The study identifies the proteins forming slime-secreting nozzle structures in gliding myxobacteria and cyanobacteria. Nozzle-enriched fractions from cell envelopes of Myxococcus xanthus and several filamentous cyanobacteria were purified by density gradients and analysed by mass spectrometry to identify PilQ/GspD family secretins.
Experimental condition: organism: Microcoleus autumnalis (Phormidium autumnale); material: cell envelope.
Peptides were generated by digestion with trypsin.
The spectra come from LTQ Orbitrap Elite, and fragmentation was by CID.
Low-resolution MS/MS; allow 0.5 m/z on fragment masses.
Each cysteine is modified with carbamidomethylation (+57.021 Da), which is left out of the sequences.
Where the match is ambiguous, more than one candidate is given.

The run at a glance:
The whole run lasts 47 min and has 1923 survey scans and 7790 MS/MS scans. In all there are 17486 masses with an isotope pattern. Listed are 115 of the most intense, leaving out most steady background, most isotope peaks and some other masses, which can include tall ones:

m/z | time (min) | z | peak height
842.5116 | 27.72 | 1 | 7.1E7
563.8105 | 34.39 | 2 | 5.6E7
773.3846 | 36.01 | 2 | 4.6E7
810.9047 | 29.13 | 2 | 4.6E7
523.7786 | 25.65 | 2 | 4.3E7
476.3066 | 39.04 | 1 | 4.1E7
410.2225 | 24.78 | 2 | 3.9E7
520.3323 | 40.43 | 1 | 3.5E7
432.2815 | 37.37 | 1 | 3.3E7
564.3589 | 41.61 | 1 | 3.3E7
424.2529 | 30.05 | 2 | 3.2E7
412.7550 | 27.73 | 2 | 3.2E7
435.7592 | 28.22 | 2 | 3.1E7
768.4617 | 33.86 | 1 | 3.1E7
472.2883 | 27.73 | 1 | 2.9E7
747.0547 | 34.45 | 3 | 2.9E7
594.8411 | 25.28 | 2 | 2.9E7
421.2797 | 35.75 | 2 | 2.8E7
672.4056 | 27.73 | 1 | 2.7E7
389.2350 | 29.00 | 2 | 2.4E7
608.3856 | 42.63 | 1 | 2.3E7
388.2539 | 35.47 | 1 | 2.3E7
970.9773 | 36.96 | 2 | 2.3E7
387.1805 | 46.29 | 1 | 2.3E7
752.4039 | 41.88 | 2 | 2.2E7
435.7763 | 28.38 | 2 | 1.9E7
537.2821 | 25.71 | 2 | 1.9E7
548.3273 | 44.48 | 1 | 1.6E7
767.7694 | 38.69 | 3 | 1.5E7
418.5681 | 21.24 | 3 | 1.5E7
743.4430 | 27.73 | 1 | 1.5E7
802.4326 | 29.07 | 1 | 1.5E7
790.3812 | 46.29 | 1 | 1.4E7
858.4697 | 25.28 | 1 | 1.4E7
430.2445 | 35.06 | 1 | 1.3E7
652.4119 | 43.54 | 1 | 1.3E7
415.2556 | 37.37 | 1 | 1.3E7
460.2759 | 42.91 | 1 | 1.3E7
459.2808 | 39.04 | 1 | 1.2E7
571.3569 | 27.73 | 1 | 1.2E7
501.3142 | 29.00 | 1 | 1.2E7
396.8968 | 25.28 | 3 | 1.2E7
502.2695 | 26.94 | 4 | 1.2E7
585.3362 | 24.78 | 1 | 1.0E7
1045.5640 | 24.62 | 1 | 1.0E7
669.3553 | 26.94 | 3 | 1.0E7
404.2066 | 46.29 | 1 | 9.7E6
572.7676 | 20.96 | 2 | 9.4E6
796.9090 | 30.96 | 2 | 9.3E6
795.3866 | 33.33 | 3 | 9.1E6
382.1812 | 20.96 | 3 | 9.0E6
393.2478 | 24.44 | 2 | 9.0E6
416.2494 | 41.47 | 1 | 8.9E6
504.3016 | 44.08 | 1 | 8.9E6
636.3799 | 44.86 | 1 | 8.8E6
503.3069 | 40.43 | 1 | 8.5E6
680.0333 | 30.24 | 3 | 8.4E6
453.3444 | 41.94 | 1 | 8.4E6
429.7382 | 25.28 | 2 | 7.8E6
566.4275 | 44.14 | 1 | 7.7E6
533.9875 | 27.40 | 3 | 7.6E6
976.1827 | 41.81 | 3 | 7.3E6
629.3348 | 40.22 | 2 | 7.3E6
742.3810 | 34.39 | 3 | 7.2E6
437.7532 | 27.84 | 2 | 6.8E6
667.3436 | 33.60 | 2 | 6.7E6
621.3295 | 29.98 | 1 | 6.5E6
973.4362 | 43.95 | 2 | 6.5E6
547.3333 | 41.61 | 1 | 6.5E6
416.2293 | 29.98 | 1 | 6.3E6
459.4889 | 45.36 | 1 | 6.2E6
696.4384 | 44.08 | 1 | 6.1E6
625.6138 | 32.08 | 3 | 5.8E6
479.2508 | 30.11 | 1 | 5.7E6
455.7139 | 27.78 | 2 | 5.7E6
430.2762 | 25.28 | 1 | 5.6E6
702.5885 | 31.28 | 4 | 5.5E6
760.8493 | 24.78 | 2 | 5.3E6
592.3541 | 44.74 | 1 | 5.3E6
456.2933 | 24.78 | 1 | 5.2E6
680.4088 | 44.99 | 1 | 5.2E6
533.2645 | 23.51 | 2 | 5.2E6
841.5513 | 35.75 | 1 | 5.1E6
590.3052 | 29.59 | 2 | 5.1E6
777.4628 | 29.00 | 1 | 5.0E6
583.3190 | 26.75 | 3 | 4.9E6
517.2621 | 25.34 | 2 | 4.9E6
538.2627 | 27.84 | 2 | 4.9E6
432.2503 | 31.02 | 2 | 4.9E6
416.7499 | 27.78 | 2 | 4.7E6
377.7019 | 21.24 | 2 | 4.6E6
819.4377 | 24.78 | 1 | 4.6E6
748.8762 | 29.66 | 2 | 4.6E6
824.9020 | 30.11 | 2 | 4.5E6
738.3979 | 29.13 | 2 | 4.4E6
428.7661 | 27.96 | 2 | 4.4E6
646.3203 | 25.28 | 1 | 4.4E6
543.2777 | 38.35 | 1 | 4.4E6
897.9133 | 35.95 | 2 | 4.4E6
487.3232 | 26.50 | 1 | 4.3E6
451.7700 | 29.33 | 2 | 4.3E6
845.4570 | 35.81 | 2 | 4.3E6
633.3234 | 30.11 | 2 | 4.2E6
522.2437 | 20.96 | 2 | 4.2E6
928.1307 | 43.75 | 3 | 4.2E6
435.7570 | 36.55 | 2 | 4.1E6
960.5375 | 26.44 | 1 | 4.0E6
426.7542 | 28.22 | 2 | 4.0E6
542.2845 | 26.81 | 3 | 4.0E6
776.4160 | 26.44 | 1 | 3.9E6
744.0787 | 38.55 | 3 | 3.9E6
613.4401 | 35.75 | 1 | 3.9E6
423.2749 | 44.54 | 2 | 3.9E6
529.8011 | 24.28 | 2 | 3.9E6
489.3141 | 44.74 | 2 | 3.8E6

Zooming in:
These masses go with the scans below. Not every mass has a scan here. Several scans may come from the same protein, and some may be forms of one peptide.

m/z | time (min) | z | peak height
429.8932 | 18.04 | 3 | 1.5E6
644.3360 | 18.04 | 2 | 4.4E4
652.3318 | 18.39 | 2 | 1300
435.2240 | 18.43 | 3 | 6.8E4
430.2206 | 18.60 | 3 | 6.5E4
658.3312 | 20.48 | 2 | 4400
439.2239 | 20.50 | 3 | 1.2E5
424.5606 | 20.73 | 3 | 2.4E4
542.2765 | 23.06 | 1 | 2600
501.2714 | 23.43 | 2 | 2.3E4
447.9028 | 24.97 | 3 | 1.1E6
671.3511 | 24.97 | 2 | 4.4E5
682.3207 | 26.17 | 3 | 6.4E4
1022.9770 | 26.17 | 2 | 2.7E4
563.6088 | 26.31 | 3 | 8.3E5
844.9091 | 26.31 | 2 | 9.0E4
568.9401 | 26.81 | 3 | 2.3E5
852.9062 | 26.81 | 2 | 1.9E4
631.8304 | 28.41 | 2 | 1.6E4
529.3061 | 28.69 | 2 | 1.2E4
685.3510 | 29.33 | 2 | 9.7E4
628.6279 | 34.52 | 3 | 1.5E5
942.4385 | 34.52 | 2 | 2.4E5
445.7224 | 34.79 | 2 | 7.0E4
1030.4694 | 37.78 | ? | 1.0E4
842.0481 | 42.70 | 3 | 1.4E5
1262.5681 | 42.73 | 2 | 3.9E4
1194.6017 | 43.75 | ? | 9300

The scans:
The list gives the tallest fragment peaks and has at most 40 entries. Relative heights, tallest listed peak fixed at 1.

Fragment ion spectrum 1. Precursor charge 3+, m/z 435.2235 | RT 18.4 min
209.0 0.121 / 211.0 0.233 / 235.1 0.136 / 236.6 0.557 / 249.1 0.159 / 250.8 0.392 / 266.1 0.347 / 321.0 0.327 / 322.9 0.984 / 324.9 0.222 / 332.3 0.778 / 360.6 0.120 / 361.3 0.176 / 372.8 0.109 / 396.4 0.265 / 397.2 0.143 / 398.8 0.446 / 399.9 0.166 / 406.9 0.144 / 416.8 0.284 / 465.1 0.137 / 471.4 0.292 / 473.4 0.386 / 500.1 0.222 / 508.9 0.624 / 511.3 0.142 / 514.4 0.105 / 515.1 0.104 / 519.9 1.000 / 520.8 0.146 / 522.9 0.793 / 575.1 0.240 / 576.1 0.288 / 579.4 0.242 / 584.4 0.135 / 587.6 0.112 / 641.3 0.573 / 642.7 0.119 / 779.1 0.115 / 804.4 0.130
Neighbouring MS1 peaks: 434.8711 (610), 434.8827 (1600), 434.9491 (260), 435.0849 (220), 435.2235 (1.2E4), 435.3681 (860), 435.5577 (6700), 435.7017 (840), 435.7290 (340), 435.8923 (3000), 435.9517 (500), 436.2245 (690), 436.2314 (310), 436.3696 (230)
Leading candidate: HQPHM[Dioxidation]GAGPVIK, 90%
What each peak is: 584.4 = y6, 641.3 = y7, 321.0 = y7++, 804.4 = y8, 471.4 = y9++, 519.9 = y10++, 266.1 = b2, 500.1 = b4, 250.8 = b4++, 332.3 = b5++, 360.6 = b6++, 396.4 = b7++, 473.4 = b9++, 522.9 = b10++, 579.4 = b11++, 249.1 = b2-NH3

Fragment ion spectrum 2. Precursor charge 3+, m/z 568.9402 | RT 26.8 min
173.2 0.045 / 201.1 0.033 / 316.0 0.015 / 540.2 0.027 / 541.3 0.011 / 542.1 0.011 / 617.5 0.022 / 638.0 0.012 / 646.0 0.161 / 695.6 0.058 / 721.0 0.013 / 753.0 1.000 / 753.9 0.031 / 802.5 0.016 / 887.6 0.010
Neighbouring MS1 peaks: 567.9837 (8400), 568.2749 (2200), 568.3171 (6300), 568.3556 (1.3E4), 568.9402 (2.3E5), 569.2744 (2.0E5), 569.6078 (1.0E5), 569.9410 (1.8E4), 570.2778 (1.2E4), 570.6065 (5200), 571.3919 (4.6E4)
Leading candidate: TVDVGNPM[Oxidation]LSM[Dioxidation]HSIR, 35%
What each peak is: 617.5 = y10++, 646.0 = y11++, 695.6 = y12++, 753.0 = y13++, 201.1 = b2, 173.2 = a2

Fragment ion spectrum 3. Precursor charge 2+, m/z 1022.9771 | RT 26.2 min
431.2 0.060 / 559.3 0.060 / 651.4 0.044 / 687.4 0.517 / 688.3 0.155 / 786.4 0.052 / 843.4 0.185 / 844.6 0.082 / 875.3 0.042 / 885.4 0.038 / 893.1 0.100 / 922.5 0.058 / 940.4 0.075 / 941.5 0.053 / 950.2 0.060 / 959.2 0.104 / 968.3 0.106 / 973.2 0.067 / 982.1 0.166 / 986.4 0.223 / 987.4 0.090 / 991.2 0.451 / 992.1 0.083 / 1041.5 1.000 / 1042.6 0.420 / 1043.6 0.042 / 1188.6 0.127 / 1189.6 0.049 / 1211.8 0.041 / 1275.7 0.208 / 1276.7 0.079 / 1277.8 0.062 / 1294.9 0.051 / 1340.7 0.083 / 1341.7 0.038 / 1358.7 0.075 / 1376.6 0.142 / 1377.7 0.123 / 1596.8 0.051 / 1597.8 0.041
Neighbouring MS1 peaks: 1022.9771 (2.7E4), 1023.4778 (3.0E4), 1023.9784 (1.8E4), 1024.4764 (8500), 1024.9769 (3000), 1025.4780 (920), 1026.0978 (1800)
Leading candidate: IM[Oxidation]TSGYTSM[Oxidation]PTGVGAQAANR, 99%
What each peak is: 559.3 = y5, 687.4 = y7, 786.4 = y8, 843.4 = y9, 1041.5 = y11, 1188.6 = y12, 1275.7 = y13, 1376.6 = y14, 893.1 = y18++, 651.4 = b6-H2O, 986.4 = b9-H2O, 1340.7 = b13-H2O, 688.3 = y7 isotope, 844.6 = y9 isotope, 987.4 = b9-H2O isotope, 1042.6 = y11 isotope, 1189.6 = y12 isotope, 1276.7 = y13 isotope, 1341.7 = b13-H2O isotope, 1377.7 = y14 isotope

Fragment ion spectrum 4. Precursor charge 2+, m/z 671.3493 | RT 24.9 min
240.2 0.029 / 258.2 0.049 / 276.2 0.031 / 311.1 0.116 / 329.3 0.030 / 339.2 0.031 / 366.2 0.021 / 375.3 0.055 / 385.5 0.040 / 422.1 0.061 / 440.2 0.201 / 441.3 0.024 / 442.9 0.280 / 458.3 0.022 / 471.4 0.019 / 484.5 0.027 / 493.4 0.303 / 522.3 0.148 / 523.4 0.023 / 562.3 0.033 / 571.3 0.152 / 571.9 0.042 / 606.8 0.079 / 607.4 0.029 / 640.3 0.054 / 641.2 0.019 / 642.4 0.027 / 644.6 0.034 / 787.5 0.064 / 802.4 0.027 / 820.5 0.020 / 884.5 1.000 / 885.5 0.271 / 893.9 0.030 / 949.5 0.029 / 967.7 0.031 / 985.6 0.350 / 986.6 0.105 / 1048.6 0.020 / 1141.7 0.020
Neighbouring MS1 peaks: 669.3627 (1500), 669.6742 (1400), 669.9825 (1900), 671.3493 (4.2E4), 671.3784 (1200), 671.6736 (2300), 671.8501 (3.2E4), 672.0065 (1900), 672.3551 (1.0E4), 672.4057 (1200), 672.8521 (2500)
Leading candidate: EAGVTPQHFVTR, 99%
What each peak is: 276.2 = y2, 375.3 = y3, 522.3 = y4, 787.5 = y6, 884.5 = y7, 442.9 = y7++, 985.6 = y8, 493.4 = y8++, 1141.7 = y10, 571.3 = y10++, 606.8 = y11++, 458.3 = b5, 820.5 = b8, 642.4 = y5-NH3, 562.3 = y10-H2O++, 240.2 = b3-H2O, 339.2 = b4-H2O, 440.2 = b5-H2O, 802.4 = b8-H2O, 949.5 = b9-H2O, 1048.6 = b10-H2O, 329.3 = a4, 523.4 = y4 isotope, 885.5 = y7 isotope, 986.6 = y8 isotope

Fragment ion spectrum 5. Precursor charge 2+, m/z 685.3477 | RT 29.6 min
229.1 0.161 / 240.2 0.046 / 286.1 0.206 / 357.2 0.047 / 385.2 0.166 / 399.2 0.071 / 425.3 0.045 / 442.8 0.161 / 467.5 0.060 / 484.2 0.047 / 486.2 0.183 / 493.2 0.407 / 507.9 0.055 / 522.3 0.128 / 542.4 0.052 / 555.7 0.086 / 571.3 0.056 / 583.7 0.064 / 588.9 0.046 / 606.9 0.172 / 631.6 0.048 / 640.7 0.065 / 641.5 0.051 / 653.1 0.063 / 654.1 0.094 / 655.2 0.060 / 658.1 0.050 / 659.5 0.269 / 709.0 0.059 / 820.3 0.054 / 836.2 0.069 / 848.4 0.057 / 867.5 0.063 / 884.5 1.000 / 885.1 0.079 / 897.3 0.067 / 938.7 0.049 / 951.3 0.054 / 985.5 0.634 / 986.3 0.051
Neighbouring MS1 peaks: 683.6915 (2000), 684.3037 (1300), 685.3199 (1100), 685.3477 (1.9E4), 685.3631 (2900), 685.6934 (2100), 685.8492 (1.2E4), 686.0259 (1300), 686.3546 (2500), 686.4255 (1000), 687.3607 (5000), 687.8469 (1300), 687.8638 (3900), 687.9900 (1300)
Against scan 4, the neutral mass is about 28.00 Da heavier. Shared peaks include scan 4's y4, y7, y7++, y8, y8++, y10++ and y11++. Moved by the same mass: that scan's b5 to 486.2, b8 to 848.4.
Leading candidate: [Formyl]-EAGVTPQHFVTR, 90%
What each peak is: 522.3 = y4, 659.5 = y5, 884.5 = y7, 442.8 = y7++, 985.5 = y8, 493.2 = y8++, 571.3 = y10++, 606.9 = y11++, 229.1 = b2, 286.1 = b3, 385.2 = b4, 486.2 = b5, 848.4 = b8, 867.5 = y7-NH3, 986.3 = y8 isotope

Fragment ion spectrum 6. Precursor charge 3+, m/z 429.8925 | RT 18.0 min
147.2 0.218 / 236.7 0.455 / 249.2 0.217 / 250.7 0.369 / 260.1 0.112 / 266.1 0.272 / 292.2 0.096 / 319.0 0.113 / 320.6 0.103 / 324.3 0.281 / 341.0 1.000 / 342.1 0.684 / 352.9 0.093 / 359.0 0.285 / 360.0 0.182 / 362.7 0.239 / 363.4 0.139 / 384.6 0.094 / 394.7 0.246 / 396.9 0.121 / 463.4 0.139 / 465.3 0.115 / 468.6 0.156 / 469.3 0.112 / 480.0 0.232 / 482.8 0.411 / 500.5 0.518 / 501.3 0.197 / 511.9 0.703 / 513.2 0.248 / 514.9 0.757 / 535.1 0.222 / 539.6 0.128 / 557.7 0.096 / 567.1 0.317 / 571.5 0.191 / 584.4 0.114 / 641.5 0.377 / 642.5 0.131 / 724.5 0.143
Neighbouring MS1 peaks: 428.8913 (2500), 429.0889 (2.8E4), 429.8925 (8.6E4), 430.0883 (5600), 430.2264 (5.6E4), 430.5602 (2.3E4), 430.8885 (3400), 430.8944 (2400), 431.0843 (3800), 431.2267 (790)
Compared with scan 1, this peptide measures about 15.99 Da lighter. The peaks in common include scan 1's b2, b4, b4++, y6 and y7. Moved by the same mass, divided by the ion's charge: that scan's b5++ to 324.3, b6++ to 352.9, b9++ to 465.3, b10++ to 514.9, b11++ to 571.5.
Leading candidate: HQPHM[Oxidation]GAGPVIK, 99%
What each peak is: 147.2 = y1, 260.1 = y2, 513.2 = y5, 584.4 = y6, 641.5 = y7, 394.7 = y8++, 463.4 = y9++, 511.9 = y10++, 266.1 = b2, 500.5 = b4, 250.7 = b4++, 324.3 = b5++, 352.9 = b6++, 465.3 = b9++, 514.9 = b10++, 571.5 = b11++, 249.2 = b2-NH3, 642.5 = y7 isotope

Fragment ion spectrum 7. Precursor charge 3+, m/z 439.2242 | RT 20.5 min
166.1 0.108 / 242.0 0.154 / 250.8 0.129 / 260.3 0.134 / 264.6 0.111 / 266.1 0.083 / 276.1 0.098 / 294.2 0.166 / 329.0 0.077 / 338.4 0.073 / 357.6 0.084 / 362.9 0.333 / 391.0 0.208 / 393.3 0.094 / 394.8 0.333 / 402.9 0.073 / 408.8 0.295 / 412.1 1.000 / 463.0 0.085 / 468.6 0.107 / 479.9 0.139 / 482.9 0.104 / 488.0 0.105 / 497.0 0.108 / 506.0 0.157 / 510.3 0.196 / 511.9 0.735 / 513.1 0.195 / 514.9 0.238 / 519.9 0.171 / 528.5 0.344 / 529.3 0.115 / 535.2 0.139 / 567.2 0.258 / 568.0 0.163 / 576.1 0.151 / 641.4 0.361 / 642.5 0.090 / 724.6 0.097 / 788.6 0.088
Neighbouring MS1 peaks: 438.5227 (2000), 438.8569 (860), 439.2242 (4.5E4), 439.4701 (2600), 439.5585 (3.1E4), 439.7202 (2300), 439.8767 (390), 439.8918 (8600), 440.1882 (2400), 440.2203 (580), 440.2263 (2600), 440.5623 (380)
Relative to scan 6, the neutral mass is about 28.00 Da heavier. The peaks in common include scan 6's y2, y7, y8++ and y10++. Shifted by that mass, divided by the ion's charge: scan 6's b2 to 294.2, b4++ to 264.6, b5++ to 338.4.
Leading candidate: [Formyl]-HQPHM[Oxidation]GAGPVIK, 90%
What each peak is: 260.3 = y2, 641.4 = y7, 788.6 = y8, 394.8 = y8++, 511.9 = y10++, 576.1 = y11++, 166.1 = b1, 294.2 = b2, 264.6 = b4++, 338.4 = b5++, 276.1 = b2-H2O, 510.3 = b4-H2O, 393.3 = b7-H2O++, 519.9 = b10-H2O++, 266.1 = a2, 528.5 = b4 or b10++, 642.5 = y7 isotope

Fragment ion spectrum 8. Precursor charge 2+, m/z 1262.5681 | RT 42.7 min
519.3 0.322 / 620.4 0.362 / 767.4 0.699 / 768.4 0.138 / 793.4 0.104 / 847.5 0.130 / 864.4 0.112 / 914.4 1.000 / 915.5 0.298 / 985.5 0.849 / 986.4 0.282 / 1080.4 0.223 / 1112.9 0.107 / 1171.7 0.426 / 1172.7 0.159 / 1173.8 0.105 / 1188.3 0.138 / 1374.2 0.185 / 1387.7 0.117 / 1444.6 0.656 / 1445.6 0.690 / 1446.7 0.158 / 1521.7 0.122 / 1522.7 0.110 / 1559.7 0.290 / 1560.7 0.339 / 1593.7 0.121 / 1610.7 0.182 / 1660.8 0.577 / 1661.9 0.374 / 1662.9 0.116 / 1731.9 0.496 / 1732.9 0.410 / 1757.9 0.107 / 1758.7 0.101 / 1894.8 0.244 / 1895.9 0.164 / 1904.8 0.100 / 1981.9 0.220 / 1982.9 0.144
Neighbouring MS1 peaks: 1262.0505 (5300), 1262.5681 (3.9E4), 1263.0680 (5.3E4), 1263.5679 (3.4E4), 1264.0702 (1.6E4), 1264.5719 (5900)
Leading candidate: SNVNQSYATDGESWAFFTALCR, 99%
What each peak is: 519.3 = y4, 620.4 = y5, 767.4 = y6, 914.4 = y7, 985.5 = y8, 1171.7 = y9, 1387.7 = y11, 1444.6 = y12, 1559.7 = y13, 1660.8 = y14, 1731.9 = y15, 1894.8 = y16, 1981.9 = y17, 1112.9 = y19++, 793.4 = b7, 864.4 = b8, 1080.4 = b10, 1610.7 = b15, 1757.9 = b16, 1904.8 = b17, 847.5 = b8-NH3, 1521.7 = b14-H2O, 1593.7 = b15-NH3, 768.4 = y6 isotope, 915.5 = y7 isotope, 986.4 = y8 isotope, 1172.7 = y9 isotope, 1445.6 = y12 isotope, 1522.7 = b14-H2O isotope, 1560.7 = y13 isotope, 1661.9 = y14 isotope, 1732.9 = y15 isotope, 1758.7 = b16 isotope, 1895.9 = y16 isotope, 1982.9 = y17 isotope

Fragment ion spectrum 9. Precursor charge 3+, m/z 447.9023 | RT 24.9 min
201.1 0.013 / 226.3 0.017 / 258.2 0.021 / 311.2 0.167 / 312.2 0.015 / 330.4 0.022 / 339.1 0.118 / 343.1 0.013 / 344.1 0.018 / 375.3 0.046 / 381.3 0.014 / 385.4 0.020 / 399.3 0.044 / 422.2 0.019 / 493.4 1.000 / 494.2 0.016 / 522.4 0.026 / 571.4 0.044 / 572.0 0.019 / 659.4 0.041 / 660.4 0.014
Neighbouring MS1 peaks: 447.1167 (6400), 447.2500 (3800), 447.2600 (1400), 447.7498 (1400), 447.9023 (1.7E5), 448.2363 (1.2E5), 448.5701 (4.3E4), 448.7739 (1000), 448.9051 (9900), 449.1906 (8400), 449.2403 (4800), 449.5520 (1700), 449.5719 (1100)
The same neutral mass as scan 4, at another charge and at about the same time. Shared peaks include that scan's y3, y4, y8++ and y10++.
Leading candidate: EAGVTPQHFVTR, 99%
What each peak is: 375.3 = y3, 522.4 = y4, 659.4 = y5, 330.4 = y5++, 493.4 = y8++, 571.4 = y10++, 201.1 = b2, 385.4 = y6-H2O++, 339.1 = b4-H2O, 660.4 = y5 isotope

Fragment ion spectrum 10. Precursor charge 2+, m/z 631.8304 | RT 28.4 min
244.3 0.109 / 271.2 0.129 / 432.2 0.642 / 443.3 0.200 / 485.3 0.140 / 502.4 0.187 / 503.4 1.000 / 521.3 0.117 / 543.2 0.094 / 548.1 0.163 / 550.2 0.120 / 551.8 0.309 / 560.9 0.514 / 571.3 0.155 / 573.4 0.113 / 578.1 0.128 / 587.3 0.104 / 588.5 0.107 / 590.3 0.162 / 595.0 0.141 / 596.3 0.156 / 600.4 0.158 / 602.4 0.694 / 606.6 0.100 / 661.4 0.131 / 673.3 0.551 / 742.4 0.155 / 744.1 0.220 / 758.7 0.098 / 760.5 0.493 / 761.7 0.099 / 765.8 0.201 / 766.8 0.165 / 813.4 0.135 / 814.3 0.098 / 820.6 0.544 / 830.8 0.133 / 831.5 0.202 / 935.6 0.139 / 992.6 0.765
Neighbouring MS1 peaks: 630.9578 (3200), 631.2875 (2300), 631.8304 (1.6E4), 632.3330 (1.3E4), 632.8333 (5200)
Leading candidate: AAQGDFAVAGTVR, 99%
What each peak is: 432.2 = y4, 503.4 = y5, 602.4 = y6, 673.3 = y7, 820.6 = y8, 935.6 = y9, 992.6 = y10, 560.9 = y11++, 596.3 = y12++, 271.2 = b3, 443.3 = b5, 590.3 = b6, 661.4 = b7, 760.5 = b8, 831.5 = b9, 485.3 = y5-H2O, 742.4 = b8-H2O, 813.4 = b9-H2O

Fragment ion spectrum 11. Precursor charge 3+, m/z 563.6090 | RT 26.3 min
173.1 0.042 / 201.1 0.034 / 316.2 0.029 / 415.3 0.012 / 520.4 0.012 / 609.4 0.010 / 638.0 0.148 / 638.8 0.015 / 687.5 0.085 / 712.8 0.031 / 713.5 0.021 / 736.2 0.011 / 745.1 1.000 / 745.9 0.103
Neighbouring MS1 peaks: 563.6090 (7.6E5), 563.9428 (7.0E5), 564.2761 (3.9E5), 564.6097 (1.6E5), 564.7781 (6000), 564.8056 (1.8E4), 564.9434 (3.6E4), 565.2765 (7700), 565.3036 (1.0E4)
Leading candidate: TVDVGNPM[Oxidation]LSM[Oxidation]HSIR, 90%
What each peak is: 638.0 = y11++, 687.5 = y12++, 745.1 = y13++, 201.1 = b2, 316.2 = b3, 415.3 = b4, 173.1 = a2

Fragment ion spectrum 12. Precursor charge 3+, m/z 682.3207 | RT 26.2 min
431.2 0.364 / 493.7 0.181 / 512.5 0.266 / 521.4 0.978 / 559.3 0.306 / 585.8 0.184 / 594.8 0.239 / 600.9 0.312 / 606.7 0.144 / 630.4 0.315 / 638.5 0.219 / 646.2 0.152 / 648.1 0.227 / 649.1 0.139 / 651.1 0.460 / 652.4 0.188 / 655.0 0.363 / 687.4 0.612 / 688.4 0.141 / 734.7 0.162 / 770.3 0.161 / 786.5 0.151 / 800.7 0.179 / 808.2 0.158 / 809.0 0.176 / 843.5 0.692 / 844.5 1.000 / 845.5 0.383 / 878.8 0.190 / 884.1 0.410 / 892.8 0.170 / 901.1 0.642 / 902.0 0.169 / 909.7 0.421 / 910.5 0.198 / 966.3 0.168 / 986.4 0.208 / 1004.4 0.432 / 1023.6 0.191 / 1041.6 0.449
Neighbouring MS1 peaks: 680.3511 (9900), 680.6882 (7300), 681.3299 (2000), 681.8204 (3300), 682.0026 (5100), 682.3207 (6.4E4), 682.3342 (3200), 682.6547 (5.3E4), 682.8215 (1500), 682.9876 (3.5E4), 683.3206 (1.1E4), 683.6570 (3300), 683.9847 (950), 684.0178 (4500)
Same neutral mass as scan 3, at another charge and at about the same time. Recurring here: scan 3's y5, y7, y8, y9 and y11.
Leading candidate: IM[Oxidation]TSGYTSM[Oxidation]PTGVGAQAANR, 99%
What each peak is: 431.2 = y4, 559.3 = y5, 630.4 = y6, 687.4 = y7, 786.5 = y8, 843.5 = y9, 1041.6 = y11, 521.4 = y11++, 594.8 = y12++, 638.5 = y13++, 1004.4 = b9, 878.8 = b18++, 512.5 = y11-H2O++, 585.8 = y12-H2O++, 986.4 = b9-H2O, 770.3 = b7 or y15++, 688.4 = y7 isotope

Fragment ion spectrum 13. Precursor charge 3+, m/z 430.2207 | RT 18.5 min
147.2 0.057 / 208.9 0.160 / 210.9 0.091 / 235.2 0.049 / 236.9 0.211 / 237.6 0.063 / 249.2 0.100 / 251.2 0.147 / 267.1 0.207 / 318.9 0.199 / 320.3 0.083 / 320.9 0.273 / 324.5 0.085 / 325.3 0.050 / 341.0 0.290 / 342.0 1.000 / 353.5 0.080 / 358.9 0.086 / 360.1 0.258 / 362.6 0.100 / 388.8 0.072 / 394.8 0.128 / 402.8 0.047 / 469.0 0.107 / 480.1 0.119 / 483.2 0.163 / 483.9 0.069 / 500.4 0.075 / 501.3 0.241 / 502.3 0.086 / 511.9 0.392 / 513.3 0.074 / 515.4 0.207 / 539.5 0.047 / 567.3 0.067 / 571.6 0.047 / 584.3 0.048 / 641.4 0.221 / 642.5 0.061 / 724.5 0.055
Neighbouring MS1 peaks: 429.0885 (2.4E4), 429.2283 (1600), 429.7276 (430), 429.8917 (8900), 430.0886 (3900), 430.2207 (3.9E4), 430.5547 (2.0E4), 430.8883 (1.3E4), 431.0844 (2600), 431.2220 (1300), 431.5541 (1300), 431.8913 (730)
Compared with scan 6, this peptide measures about 0.98 Da heavier. Recurring here: scan 6's y1, y5, y6, y7, y8++ and y10++.
Leading candidate: HQ[Deamidated]PHM[Oxidation]GAGPVIK, 95%
What each peak is: 147.2 = y1, 513.3 = y5, 584.3 = y6, 641.4 = y7, 394.8 = y8++, 511.9 = y10++, 342.0 = y10+++, 267.1 = b2, 501.3 = b4, 251.2 = b4++, 353.5 = b6++, 388.8 = b7++, 515.4 = b10++, 249.2 = b2-H2O, 483.2 = b4-H2O, 502.3 = b4 isotope, 642.5 = y7 isotope

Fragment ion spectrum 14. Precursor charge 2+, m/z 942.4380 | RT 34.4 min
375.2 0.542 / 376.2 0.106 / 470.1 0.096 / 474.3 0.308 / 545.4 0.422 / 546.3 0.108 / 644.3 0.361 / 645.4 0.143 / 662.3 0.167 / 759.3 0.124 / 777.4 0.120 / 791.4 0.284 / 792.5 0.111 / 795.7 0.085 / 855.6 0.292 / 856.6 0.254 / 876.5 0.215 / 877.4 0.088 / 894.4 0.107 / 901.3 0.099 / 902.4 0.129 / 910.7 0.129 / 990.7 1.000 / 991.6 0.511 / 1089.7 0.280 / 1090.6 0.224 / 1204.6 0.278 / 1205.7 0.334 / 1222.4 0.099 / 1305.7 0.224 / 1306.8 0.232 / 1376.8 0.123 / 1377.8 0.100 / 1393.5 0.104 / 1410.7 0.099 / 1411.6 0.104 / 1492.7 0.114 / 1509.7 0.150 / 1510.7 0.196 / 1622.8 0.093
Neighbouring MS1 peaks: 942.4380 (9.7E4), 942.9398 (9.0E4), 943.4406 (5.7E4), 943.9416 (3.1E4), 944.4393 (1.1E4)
Leading candidate: EM[Oxidation]ACATDVAQM[Oxidation]VAVLSR, 99%
What each peak is: 375.2 = y3, 474.3 = y4, 545.4 = y5, 644.3 = y6, 791.4 = y7, 990.7 = y9, 1089.7 = y10, 1204.6 = y11, 1305.7 = y12, 1376.8 = y13, 894.4 = b8, 1410.7 = b13, 1509.7 = b14, 1622.8 = b15, 902.4 = y8-NH3, 662.3 = b6-H2O, 777.4 = b7-H2O, 876.5 = b8-H2O, 1222.4 = b11-H2O, 1393.5 = b13-NH3, 1492.7 = b14-NH3, 376.2 = y3 isotope, 546.3 = y5 isotope, 645.4 = y6 isotope, 792.5 = y7 isotope, 877.4 = b8-H2O isotope, 991.6 = y9 isotope, 1090.6 = y10 isotope, 1377.8 = y13 isotope, 1411.6 = b13 isotope

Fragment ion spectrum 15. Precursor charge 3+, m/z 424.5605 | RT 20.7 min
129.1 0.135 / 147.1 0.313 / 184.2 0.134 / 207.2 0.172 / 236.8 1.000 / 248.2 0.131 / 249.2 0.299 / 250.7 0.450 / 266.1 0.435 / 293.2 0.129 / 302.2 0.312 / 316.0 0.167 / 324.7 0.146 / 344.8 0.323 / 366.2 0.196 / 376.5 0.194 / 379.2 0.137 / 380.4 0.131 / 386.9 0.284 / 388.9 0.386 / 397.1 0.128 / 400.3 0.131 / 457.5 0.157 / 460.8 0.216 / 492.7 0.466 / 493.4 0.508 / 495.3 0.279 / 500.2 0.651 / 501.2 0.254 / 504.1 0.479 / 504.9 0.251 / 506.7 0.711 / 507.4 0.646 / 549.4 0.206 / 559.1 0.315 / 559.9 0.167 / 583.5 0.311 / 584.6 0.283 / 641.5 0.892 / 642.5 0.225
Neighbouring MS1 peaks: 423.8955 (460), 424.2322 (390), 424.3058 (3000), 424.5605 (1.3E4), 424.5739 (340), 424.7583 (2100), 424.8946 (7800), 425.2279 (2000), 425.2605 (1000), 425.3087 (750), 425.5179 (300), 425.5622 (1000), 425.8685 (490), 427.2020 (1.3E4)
Against scan 6, this peptide measures about 16.00 Da lighter. Recurring here: scan 6's b2, b4, b4++, y1 and y7. Moved by the same mass, divided by the ion's charge: scan 6's b6++ to 344.8, b9++ to 457.5, b10++ to 506.7, y8++ to 386.9, y10++ to 504.1.
Leading candidate: HQPHMGAGPVIK, 99%
What each peak is: 147.1 = y1, 293.2 = y6++, 641.5 = y7, 386.9 = y8++, 504.1 = y10++, 379.2 = y11+++, 266.1 = b2, 500.2 = b4, 250.7 = b4++, 344.8 = b6++, 457.5 = b9++, 506.7 = b10++, 129.1 = y1-H2O, 248.2 = b2-H2O, 501.2 = b4 isotope, 642.5 = y7 isotope

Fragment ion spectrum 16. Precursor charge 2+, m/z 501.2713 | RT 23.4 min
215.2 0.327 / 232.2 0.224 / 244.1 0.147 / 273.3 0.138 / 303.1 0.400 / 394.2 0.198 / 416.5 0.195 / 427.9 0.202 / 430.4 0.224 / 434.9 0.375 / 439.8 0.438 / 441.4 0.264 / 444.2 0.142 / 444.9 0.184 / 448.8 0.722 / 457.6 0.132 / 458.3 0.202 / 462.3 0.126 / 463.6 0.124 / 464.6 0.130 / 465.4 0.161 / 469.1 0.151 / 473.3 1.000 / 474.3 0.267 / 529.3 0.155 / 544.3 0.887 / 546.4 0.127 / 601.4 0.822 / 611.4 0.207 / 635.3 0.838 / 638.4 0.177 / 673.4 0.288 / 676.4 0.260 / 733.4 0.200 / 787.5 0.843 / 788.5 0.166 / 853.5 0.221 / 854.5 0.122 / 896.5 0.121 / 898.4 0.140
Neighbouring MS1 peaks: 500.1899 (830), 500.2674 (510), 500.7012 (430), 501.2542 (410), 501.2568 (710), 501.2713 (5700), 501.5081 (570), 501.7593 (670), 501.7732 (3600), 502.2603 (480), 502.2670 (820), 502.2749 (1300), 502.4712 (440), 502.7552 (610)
Leading candidate: LTNEAGLAGR, 99%
What each peak is: 232.2 = y2, 303.1 = y3, 416.5 = y4, 473.3 = y5, 544.3 = y6, 673.4 = y7, 787.5 = y8, 394.2 = y8++, 444.9 = y9++, 215.2 = b2, 458.3 = b4, 529.3 = b5, 441.4 = b4-NH3, 474.3 = y5 isotope, 788.5 = y8 isotope

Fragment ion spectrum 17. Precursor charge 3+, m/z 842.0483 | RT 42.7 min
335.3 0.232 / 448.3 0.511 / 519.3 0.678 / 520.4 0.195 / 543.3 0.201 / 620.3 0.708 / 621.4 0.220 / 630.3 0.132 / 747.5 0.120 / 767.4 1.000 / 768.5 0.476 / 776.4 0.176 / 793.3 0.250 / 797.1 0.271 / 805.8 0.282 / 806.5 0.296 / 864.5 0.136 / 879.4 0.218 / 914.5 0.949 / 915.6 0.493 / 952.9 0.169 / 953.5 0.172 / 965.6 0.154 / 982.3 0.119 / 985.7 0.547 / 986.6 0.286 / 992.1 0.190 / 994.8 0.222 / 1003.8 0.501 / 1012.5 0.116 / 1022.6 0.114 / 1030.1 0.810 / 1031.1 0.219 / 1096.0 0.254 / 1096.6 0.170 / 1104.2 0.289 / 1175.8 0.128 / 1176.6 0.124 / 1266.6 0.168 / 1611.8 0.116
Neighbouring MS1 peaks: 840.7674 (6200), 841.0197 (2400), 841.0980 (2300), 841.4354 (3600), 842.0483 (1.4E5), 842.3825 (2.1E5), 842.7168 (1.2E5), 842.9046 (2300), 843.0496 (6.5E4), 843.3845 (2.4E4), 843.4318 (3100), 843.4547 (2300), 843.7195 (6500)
Same neutral mass as scan 8, in a different charge state and at about the same time. The peaks in common include that scan's b7, b8, y4, y5, y6, y7 and y8.
Leading candidate: SNVNQSYATDGESWAFFTALCR, 99%
What each peak is: 335.3 = y2, 448.3 = y3, 519.3 = y4, 620.3 = y5, 767.4 = y6, 914.5 = y7, 985.7 = y8, 543.3 = b5, 630.3 = b6, 793.3 = b7, 864.5 = b8, 1266.6 = b12, 805.8 = b15++, 879.4 = b16++, 952.9 = b17++, 1003.8 = b18++, 1096.0 = b20++, 1175.8 = b21++, 776.4 = b7-NH3, 797.1 = b15-H2O++, 1030.1 = b19-H2O++, 520.4 = y4 isotope, 621.4 = y5 isotope, 768.5 = y6 isotope, 915.6 = y7 isotope, 986.6 = y8 isotope

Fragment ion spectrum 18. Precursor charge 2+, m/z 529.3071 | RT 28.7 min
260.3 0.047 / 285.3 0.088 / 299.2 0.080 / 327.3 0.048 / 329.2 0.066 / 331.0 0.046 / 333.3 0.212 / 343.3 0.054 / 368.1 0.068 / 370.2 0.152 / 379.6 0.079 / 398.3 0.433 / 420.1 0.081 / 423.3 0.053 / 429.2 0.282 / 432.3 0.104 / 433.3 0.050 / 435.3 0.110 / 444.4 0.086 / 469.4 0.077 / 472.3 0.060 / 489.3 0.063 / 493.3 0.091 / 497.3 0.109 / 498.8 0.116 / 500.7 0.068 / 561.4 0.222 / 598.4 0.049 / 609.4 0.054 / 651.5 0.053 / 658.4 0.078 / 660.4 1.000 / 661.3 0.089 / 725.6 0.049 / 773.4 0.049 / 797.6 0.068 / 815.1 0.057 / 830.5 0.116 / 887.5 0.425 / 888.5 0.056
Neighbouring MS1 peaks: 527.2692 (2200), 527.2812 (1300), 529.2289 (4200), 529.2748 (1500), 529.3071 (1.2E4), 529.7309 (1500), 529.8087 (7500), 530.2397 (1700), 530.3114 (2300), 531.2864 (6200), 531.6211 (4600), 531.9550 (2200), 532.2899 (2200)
Leading candidate: AVGGIVEVGTR, 90%
What each peak is: 333.3 = y3, 432.3 = y4, 561.4 = y5, 660.4 = y6, 830.5 = y8, 887.5 = y9, 444.4 = y9++, 285.3 = b4, 398.3 = b5, 497.3 = b6, 725.6 = b8, 435.3 = y9-H2O++, 469.4 = a6, 598.4 = a7, 661.3 = y6 isotope, 888.5 = y9 isotope

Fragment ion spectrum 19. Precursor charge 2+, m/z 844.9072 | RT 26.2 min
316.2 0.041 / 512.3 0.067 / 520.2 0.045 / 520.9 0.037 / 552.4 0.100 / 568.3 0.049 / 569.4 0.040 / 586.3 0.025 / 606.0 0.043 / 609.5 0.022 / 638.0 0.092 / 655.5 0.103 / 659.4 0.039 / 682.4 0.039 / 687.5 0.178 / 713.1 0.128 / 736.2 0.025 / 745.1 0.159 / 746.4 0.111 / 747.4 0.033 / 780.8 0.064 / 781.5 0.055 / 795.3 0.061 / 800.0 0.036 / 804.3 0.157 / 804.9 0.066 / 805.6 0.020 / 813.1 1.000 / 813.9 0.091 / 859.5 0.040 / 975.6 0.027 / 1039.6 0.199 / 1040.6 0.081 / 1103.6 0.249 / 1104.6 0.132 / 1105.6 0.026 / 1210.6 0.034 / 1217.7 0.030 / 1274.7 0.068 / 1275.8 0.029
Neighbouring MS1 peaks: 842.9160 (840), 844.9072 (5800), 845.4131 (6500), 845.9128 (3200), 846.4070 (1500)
The same neutral mass as scan 11, at another charge and at about the same time. The peaks in common include scan 11's b3, y11++, y12++ and y13++.
Leading candidate: TVDVGNPM[Oxidation]LSM[Oxidation]HSIR, 98%
What each peak is: 512.3 = y4, 659.4 = y5, 746.4 = y6, 859.5 = y7, 1103.6 = y9, 552.4 = y9++, 1217.7 = y10, 609.5 = y10++, 1274.7 = y11, 638.0 = y11++, 687.5 = y12++, 745.1 = y13++, 316.2 = b3, 586.3 = b6, 568.3 = b6-H2O, 747.4 = y6 isotope, 1104.6 = y9 isotope, 1275.8 = y11 isotope

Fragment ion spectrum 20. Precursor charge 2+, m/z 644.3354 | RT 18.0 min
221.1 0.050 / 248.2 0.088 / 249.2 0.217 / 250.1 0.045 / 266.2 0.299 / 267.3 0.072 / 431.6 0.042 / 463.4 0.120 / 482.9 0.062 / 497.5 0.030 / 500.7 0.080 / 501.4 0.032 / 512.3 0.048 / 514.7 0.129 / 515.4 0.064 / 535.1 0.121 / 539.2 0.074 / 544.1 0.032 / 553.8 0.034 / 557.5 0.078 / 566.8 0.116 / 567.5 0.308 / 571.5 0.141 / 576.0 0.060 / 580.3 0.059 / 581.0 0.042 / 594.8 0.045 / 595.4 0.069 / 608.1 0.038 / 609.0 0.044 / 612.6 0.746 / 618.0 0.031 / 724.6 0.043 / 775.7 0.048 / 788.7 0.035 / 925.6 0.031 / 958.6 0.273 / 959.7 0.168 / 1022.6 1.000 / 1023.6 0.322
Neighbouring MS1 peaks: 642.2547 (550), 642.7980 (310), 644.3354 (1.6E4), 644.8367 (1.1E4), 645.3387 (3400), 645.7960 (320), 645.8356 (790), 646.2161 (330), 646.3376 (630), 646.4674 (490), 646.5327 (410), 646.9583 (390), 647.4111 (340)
The same neutral mass as scan 6, at another charge and at about the same time. Recurring here: that scan's b2, b10++, b11++ and y9++.
Leading candidate: HQPHM[Oxidation]GAGPVIK, 99%
What each peak is: 788.7 = y8, 925.6 = y9, 463.4 = y9++, 1022.6 = y10, 576.0 = y11++, 266.2 = b2, 514.7 = b10++, 571.5 = b11++, 567.5 = y6-NH3, 248.2 = b2-H2O, 249.2 = b2-NH3, 1023.6 = y10 isotope

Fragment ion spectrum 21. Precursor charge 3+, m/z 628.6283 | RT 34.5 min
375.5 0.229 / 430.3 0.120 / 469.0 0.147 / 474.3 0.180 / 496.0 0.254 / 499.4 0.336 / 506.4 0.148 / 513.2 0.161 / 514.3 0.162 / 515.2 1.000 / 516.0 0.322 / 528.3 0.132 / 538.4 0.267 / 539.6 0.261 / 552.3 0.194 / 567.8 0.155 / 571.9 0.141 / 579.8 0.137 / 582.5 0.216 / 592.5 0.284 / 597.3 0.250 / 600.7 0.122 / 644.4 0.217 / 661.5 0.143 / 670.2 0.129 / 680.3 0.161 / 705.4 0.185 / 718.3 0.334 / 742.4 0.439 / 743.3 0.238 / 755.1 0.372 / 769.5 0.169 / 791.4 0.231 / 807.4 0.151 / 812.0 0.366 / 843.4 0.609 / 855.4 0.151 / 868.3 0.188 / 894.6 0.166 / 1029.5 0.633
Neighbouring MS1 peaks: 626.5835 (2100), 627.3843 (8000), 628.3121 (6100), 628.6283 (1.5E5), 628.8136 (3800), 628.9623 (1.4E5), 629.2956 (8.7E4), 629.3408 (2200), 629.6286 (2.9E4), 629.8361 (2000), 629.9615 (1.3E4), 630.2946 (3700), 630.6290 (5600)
Leading candidate: EMACATDVAQM[Dioxidation]VAVLSR, 35%; EM[Dioxidation]ACATDVAQMVAVLSR, 5%
Positional isomers that this scan does not fully resolve.
What each peak is (best match): 474.3 = y4, 644.4 = y6, 807.4 = y7, 670.2 = b12++, 755.1 = b14++, 812.0 = b15++, 855.4 = b16++, 528.3 = y5-NH3, 661.5 = y12++ or b12-H2O++

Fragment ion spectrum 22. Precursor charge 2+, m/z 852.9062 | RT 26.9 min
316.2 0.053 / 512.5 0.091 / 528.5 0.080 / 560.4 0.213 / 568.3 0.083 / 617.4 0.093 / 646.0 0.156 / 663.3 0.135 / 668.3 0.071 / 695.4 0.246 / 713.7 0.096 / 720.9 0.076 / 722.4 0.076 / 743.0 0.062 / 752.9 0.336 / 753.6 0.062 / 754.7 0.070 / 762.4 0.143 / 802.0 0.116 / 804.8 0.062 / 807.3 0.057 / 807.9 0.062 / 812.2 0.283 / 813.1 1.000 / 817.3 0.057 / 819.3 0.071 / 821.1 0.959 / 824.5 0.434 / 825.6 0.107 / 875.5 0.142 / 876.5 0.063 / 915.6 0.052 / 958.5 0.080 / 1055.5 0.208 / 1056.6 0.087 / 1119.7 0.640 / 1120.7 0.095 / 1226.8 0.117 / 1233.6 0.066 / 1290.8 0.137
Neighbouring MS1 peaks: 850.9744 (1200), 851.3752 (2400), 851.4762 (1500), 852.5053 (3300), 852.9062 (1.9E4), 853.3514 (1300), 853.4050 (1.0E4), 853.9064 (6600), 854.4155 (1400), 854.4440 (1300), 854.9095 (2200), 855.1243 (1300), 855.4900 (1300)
Against scan 11, the neutral mass is about 15.99 Da heavier. The peaks in common include scan 11's b3. Moved by the same mass, divided by the ion's charge: that scan's y11++ to 646.0, y12++ to 695.4, y13++ to 752.9.
Leading candidate: TVDVGNPM[Oxidation]LSM[Dioxidation]HSIR, 85%
What each peak is: 512.5 = y4, 762.4 = y6, 875.5 = y7, 1119.7 = y9, 560.4 = y9++, 1233.6 = y10, 617.4 = y10++, 1290.8 = y11, 646.0 = y11++, 695.4 = y12++, 752.9 = y13++, 316.2 = b3, 568.3 = b6-H2O, 915.6 = a9, 876.5 = y7 isotope, 1120.7 = y9 isotope

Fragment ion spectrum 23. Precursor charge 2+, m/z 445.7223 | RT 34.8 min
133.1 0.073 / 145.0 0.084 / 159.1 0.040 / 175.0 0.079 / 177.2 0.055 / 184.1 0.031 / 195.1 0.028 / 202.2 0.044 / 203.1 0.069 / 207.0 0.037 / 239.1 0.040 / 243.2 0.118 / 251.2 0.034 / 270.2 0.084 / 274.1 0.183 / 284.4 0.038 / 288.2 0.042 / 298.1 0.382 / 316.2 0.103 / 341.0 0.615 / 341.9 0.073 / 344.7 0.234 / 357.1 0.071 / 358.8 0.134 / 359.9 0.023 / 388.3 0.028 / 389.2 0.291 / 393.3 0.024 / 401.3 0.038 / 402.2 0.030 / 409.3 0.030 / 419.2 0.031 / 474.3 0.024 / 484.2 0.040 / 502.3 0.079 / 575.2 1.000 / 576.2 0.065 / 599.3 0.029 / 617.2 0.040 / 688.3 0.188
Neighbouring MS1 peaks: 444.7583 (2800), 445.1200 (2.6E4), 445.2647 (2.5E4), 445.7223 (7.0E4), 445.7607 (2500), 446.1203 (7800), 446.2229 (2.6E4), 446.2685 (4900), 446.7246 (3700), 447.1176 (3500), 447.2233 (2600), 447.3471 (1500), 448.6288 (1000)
Leading candidate: DSLWDVR, 99%
What each peak is: 274.1 = y2, 389.2 = y3, 575.2 = y4, 688.3 = y5, 344.7 = y5++, 203.1 = b2, 316.2 = b3, 502.3 = b4, 617.2 = b5, 298.1 = b3-H2O, 484.2 = b4-H2O, 599.3 = b5-H2O, 159.1 = imm(W), 576.2 = y4 isotope

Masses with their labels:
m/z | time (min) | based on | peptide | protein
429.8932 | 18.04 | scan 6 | HQPHM[Oxidation]GAGPVIK | M18 family aminopeptidase (Q1D9S1)
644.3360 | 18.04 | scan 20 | HQPHM[Oxidation]GAGPVIK | M18 family aminopeptidase (Q1D9S1)
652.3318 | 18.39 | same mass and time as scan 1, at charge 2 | HQPHM[Dioxidation]GAGPVIK | M18 family aminopeptidase (Q1D9S1)
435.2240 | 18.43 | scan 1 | HQPHM[Dioxidation]GAGPVIK | M18 family aminopeptidase (Q1D9S1)
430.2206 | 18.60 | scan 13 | HQ[Deamidated]PHM[Oxidation]GAGPVIK | M18 family aminopeptidase (Q1D9S1)
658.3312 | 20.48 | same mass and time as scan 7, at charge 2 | [Formyl]-HQPHM[Oxidation]GAGPVIK | M18 family aminopeptidase (Q1D9S1)
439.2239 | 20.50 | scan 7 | [Formyl]-HQPHM[Oxidation]GAGPVIK | M18 family aminopeptidase (Q1D9S1)
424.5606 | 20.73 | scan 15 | HQPHMGAGPVIK | M18 family aminopeptidase (Q1D9S1)
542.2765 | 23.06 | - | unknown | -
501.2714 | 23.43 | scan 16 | LTNEAGLAGR | Efflux transporter, outer membrane efflux protein (Q1D5I8)
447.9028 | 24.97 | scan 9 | EAGVTPQHFVTR | M18 family aminopeptidase (Q1D9S1)
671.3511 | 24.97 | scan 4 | EAGVTPQHFVTR | M18 family aminopeptidase (Q1D9S1)
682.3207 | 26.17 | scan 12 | IM[Oxidation]TSGYTSM[Oxidation]PTGVGAQAANR | Conserved domain protein (Q1D2E4)
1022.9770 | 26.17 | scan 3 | IM[Oxidation]TSGYTSM[Oxidation]PTGVGAQAANR | Conserved domain protein (Q1D2E4)
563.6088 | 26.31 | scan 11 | TVDVGNPM[Oxidation]LSM[Oxidation]HSIR | M18 family aminopeptidase (Q1D9S1)
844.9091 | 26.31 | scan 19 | TVDVGNPM[Oxidation]LSM[Oxidation]HSIR | M18 family aminopeptidase (Q1D9S1)
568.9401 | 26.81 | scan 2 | TVDVGNPM[Oxidation]LSM[Dioxidation]HSIR (only a guess) | M18 family aminopeptidase (Q1D9S1), if the peptide is right
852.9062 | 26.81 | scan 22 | TVDVGNPM[Oxidation]LSM[Dioxidation]HSIR | M18 family aminopeptidase (Q1D9S1)
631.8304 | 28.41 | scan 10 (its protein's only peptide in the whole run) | AAQGDFAVAGTVR | TonB-dependent receptor (Q1CVX9) (rests on one peptide)
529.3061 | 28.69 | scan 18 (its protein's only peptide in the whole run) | AVGGIVEVGTR | TonB family protein (Q1DE39) (rests on one peptide)
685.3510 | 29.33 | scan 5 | [Formyl]-EAGVTPQHFVTR | M18 family aminopeptidase (Q1D9S1)
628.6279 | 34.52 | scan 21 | EMACATDVAQM[Dioxidation]VAVLSR (only a guess) | M18 family aminopeptidase (Q1D9S1), if the peptide is right
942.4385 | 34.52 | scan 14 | EM[Oxidation]ACATDVAQM[Oxidation]VAVLSR | M18 family aminopeptidase (Q1D9S1)
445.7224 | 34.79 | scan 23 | DSLWDVR | Conserved domain protein (Q1D2E4)
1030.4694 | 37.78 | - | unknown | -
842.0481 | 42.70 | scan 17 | SNVNQSYATDGESWAFFTALCR | M18 family aminopeptidase (Q1D9S1)
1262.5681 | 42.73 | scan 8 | SNVNQSYATDGESWAFFTALCR | M18 family aminopeptidase (Q1D9S1)
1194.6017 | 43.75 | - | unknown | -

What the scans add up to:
- Scans 1, 4, 5, 6, 7, 8, 9, 11, 13, 14, 15, 17, 19, 20 and 22: 5 peptides of M18 family aminopeptidase (MXAN_2382, Q1D9S1, Myxococcus xanthus). These scans cover residues 349-394 and 415-446 of its 450 residues. Scans 2 and 21 may belong here too.
- Scans 3, 12 and 23: 2 peptides of Conserved domain protein (MXAN_5024, Q1D2E4, Myxococcus xanthus). These scans cover residues 100-106 and 177-196 of its 493 residues.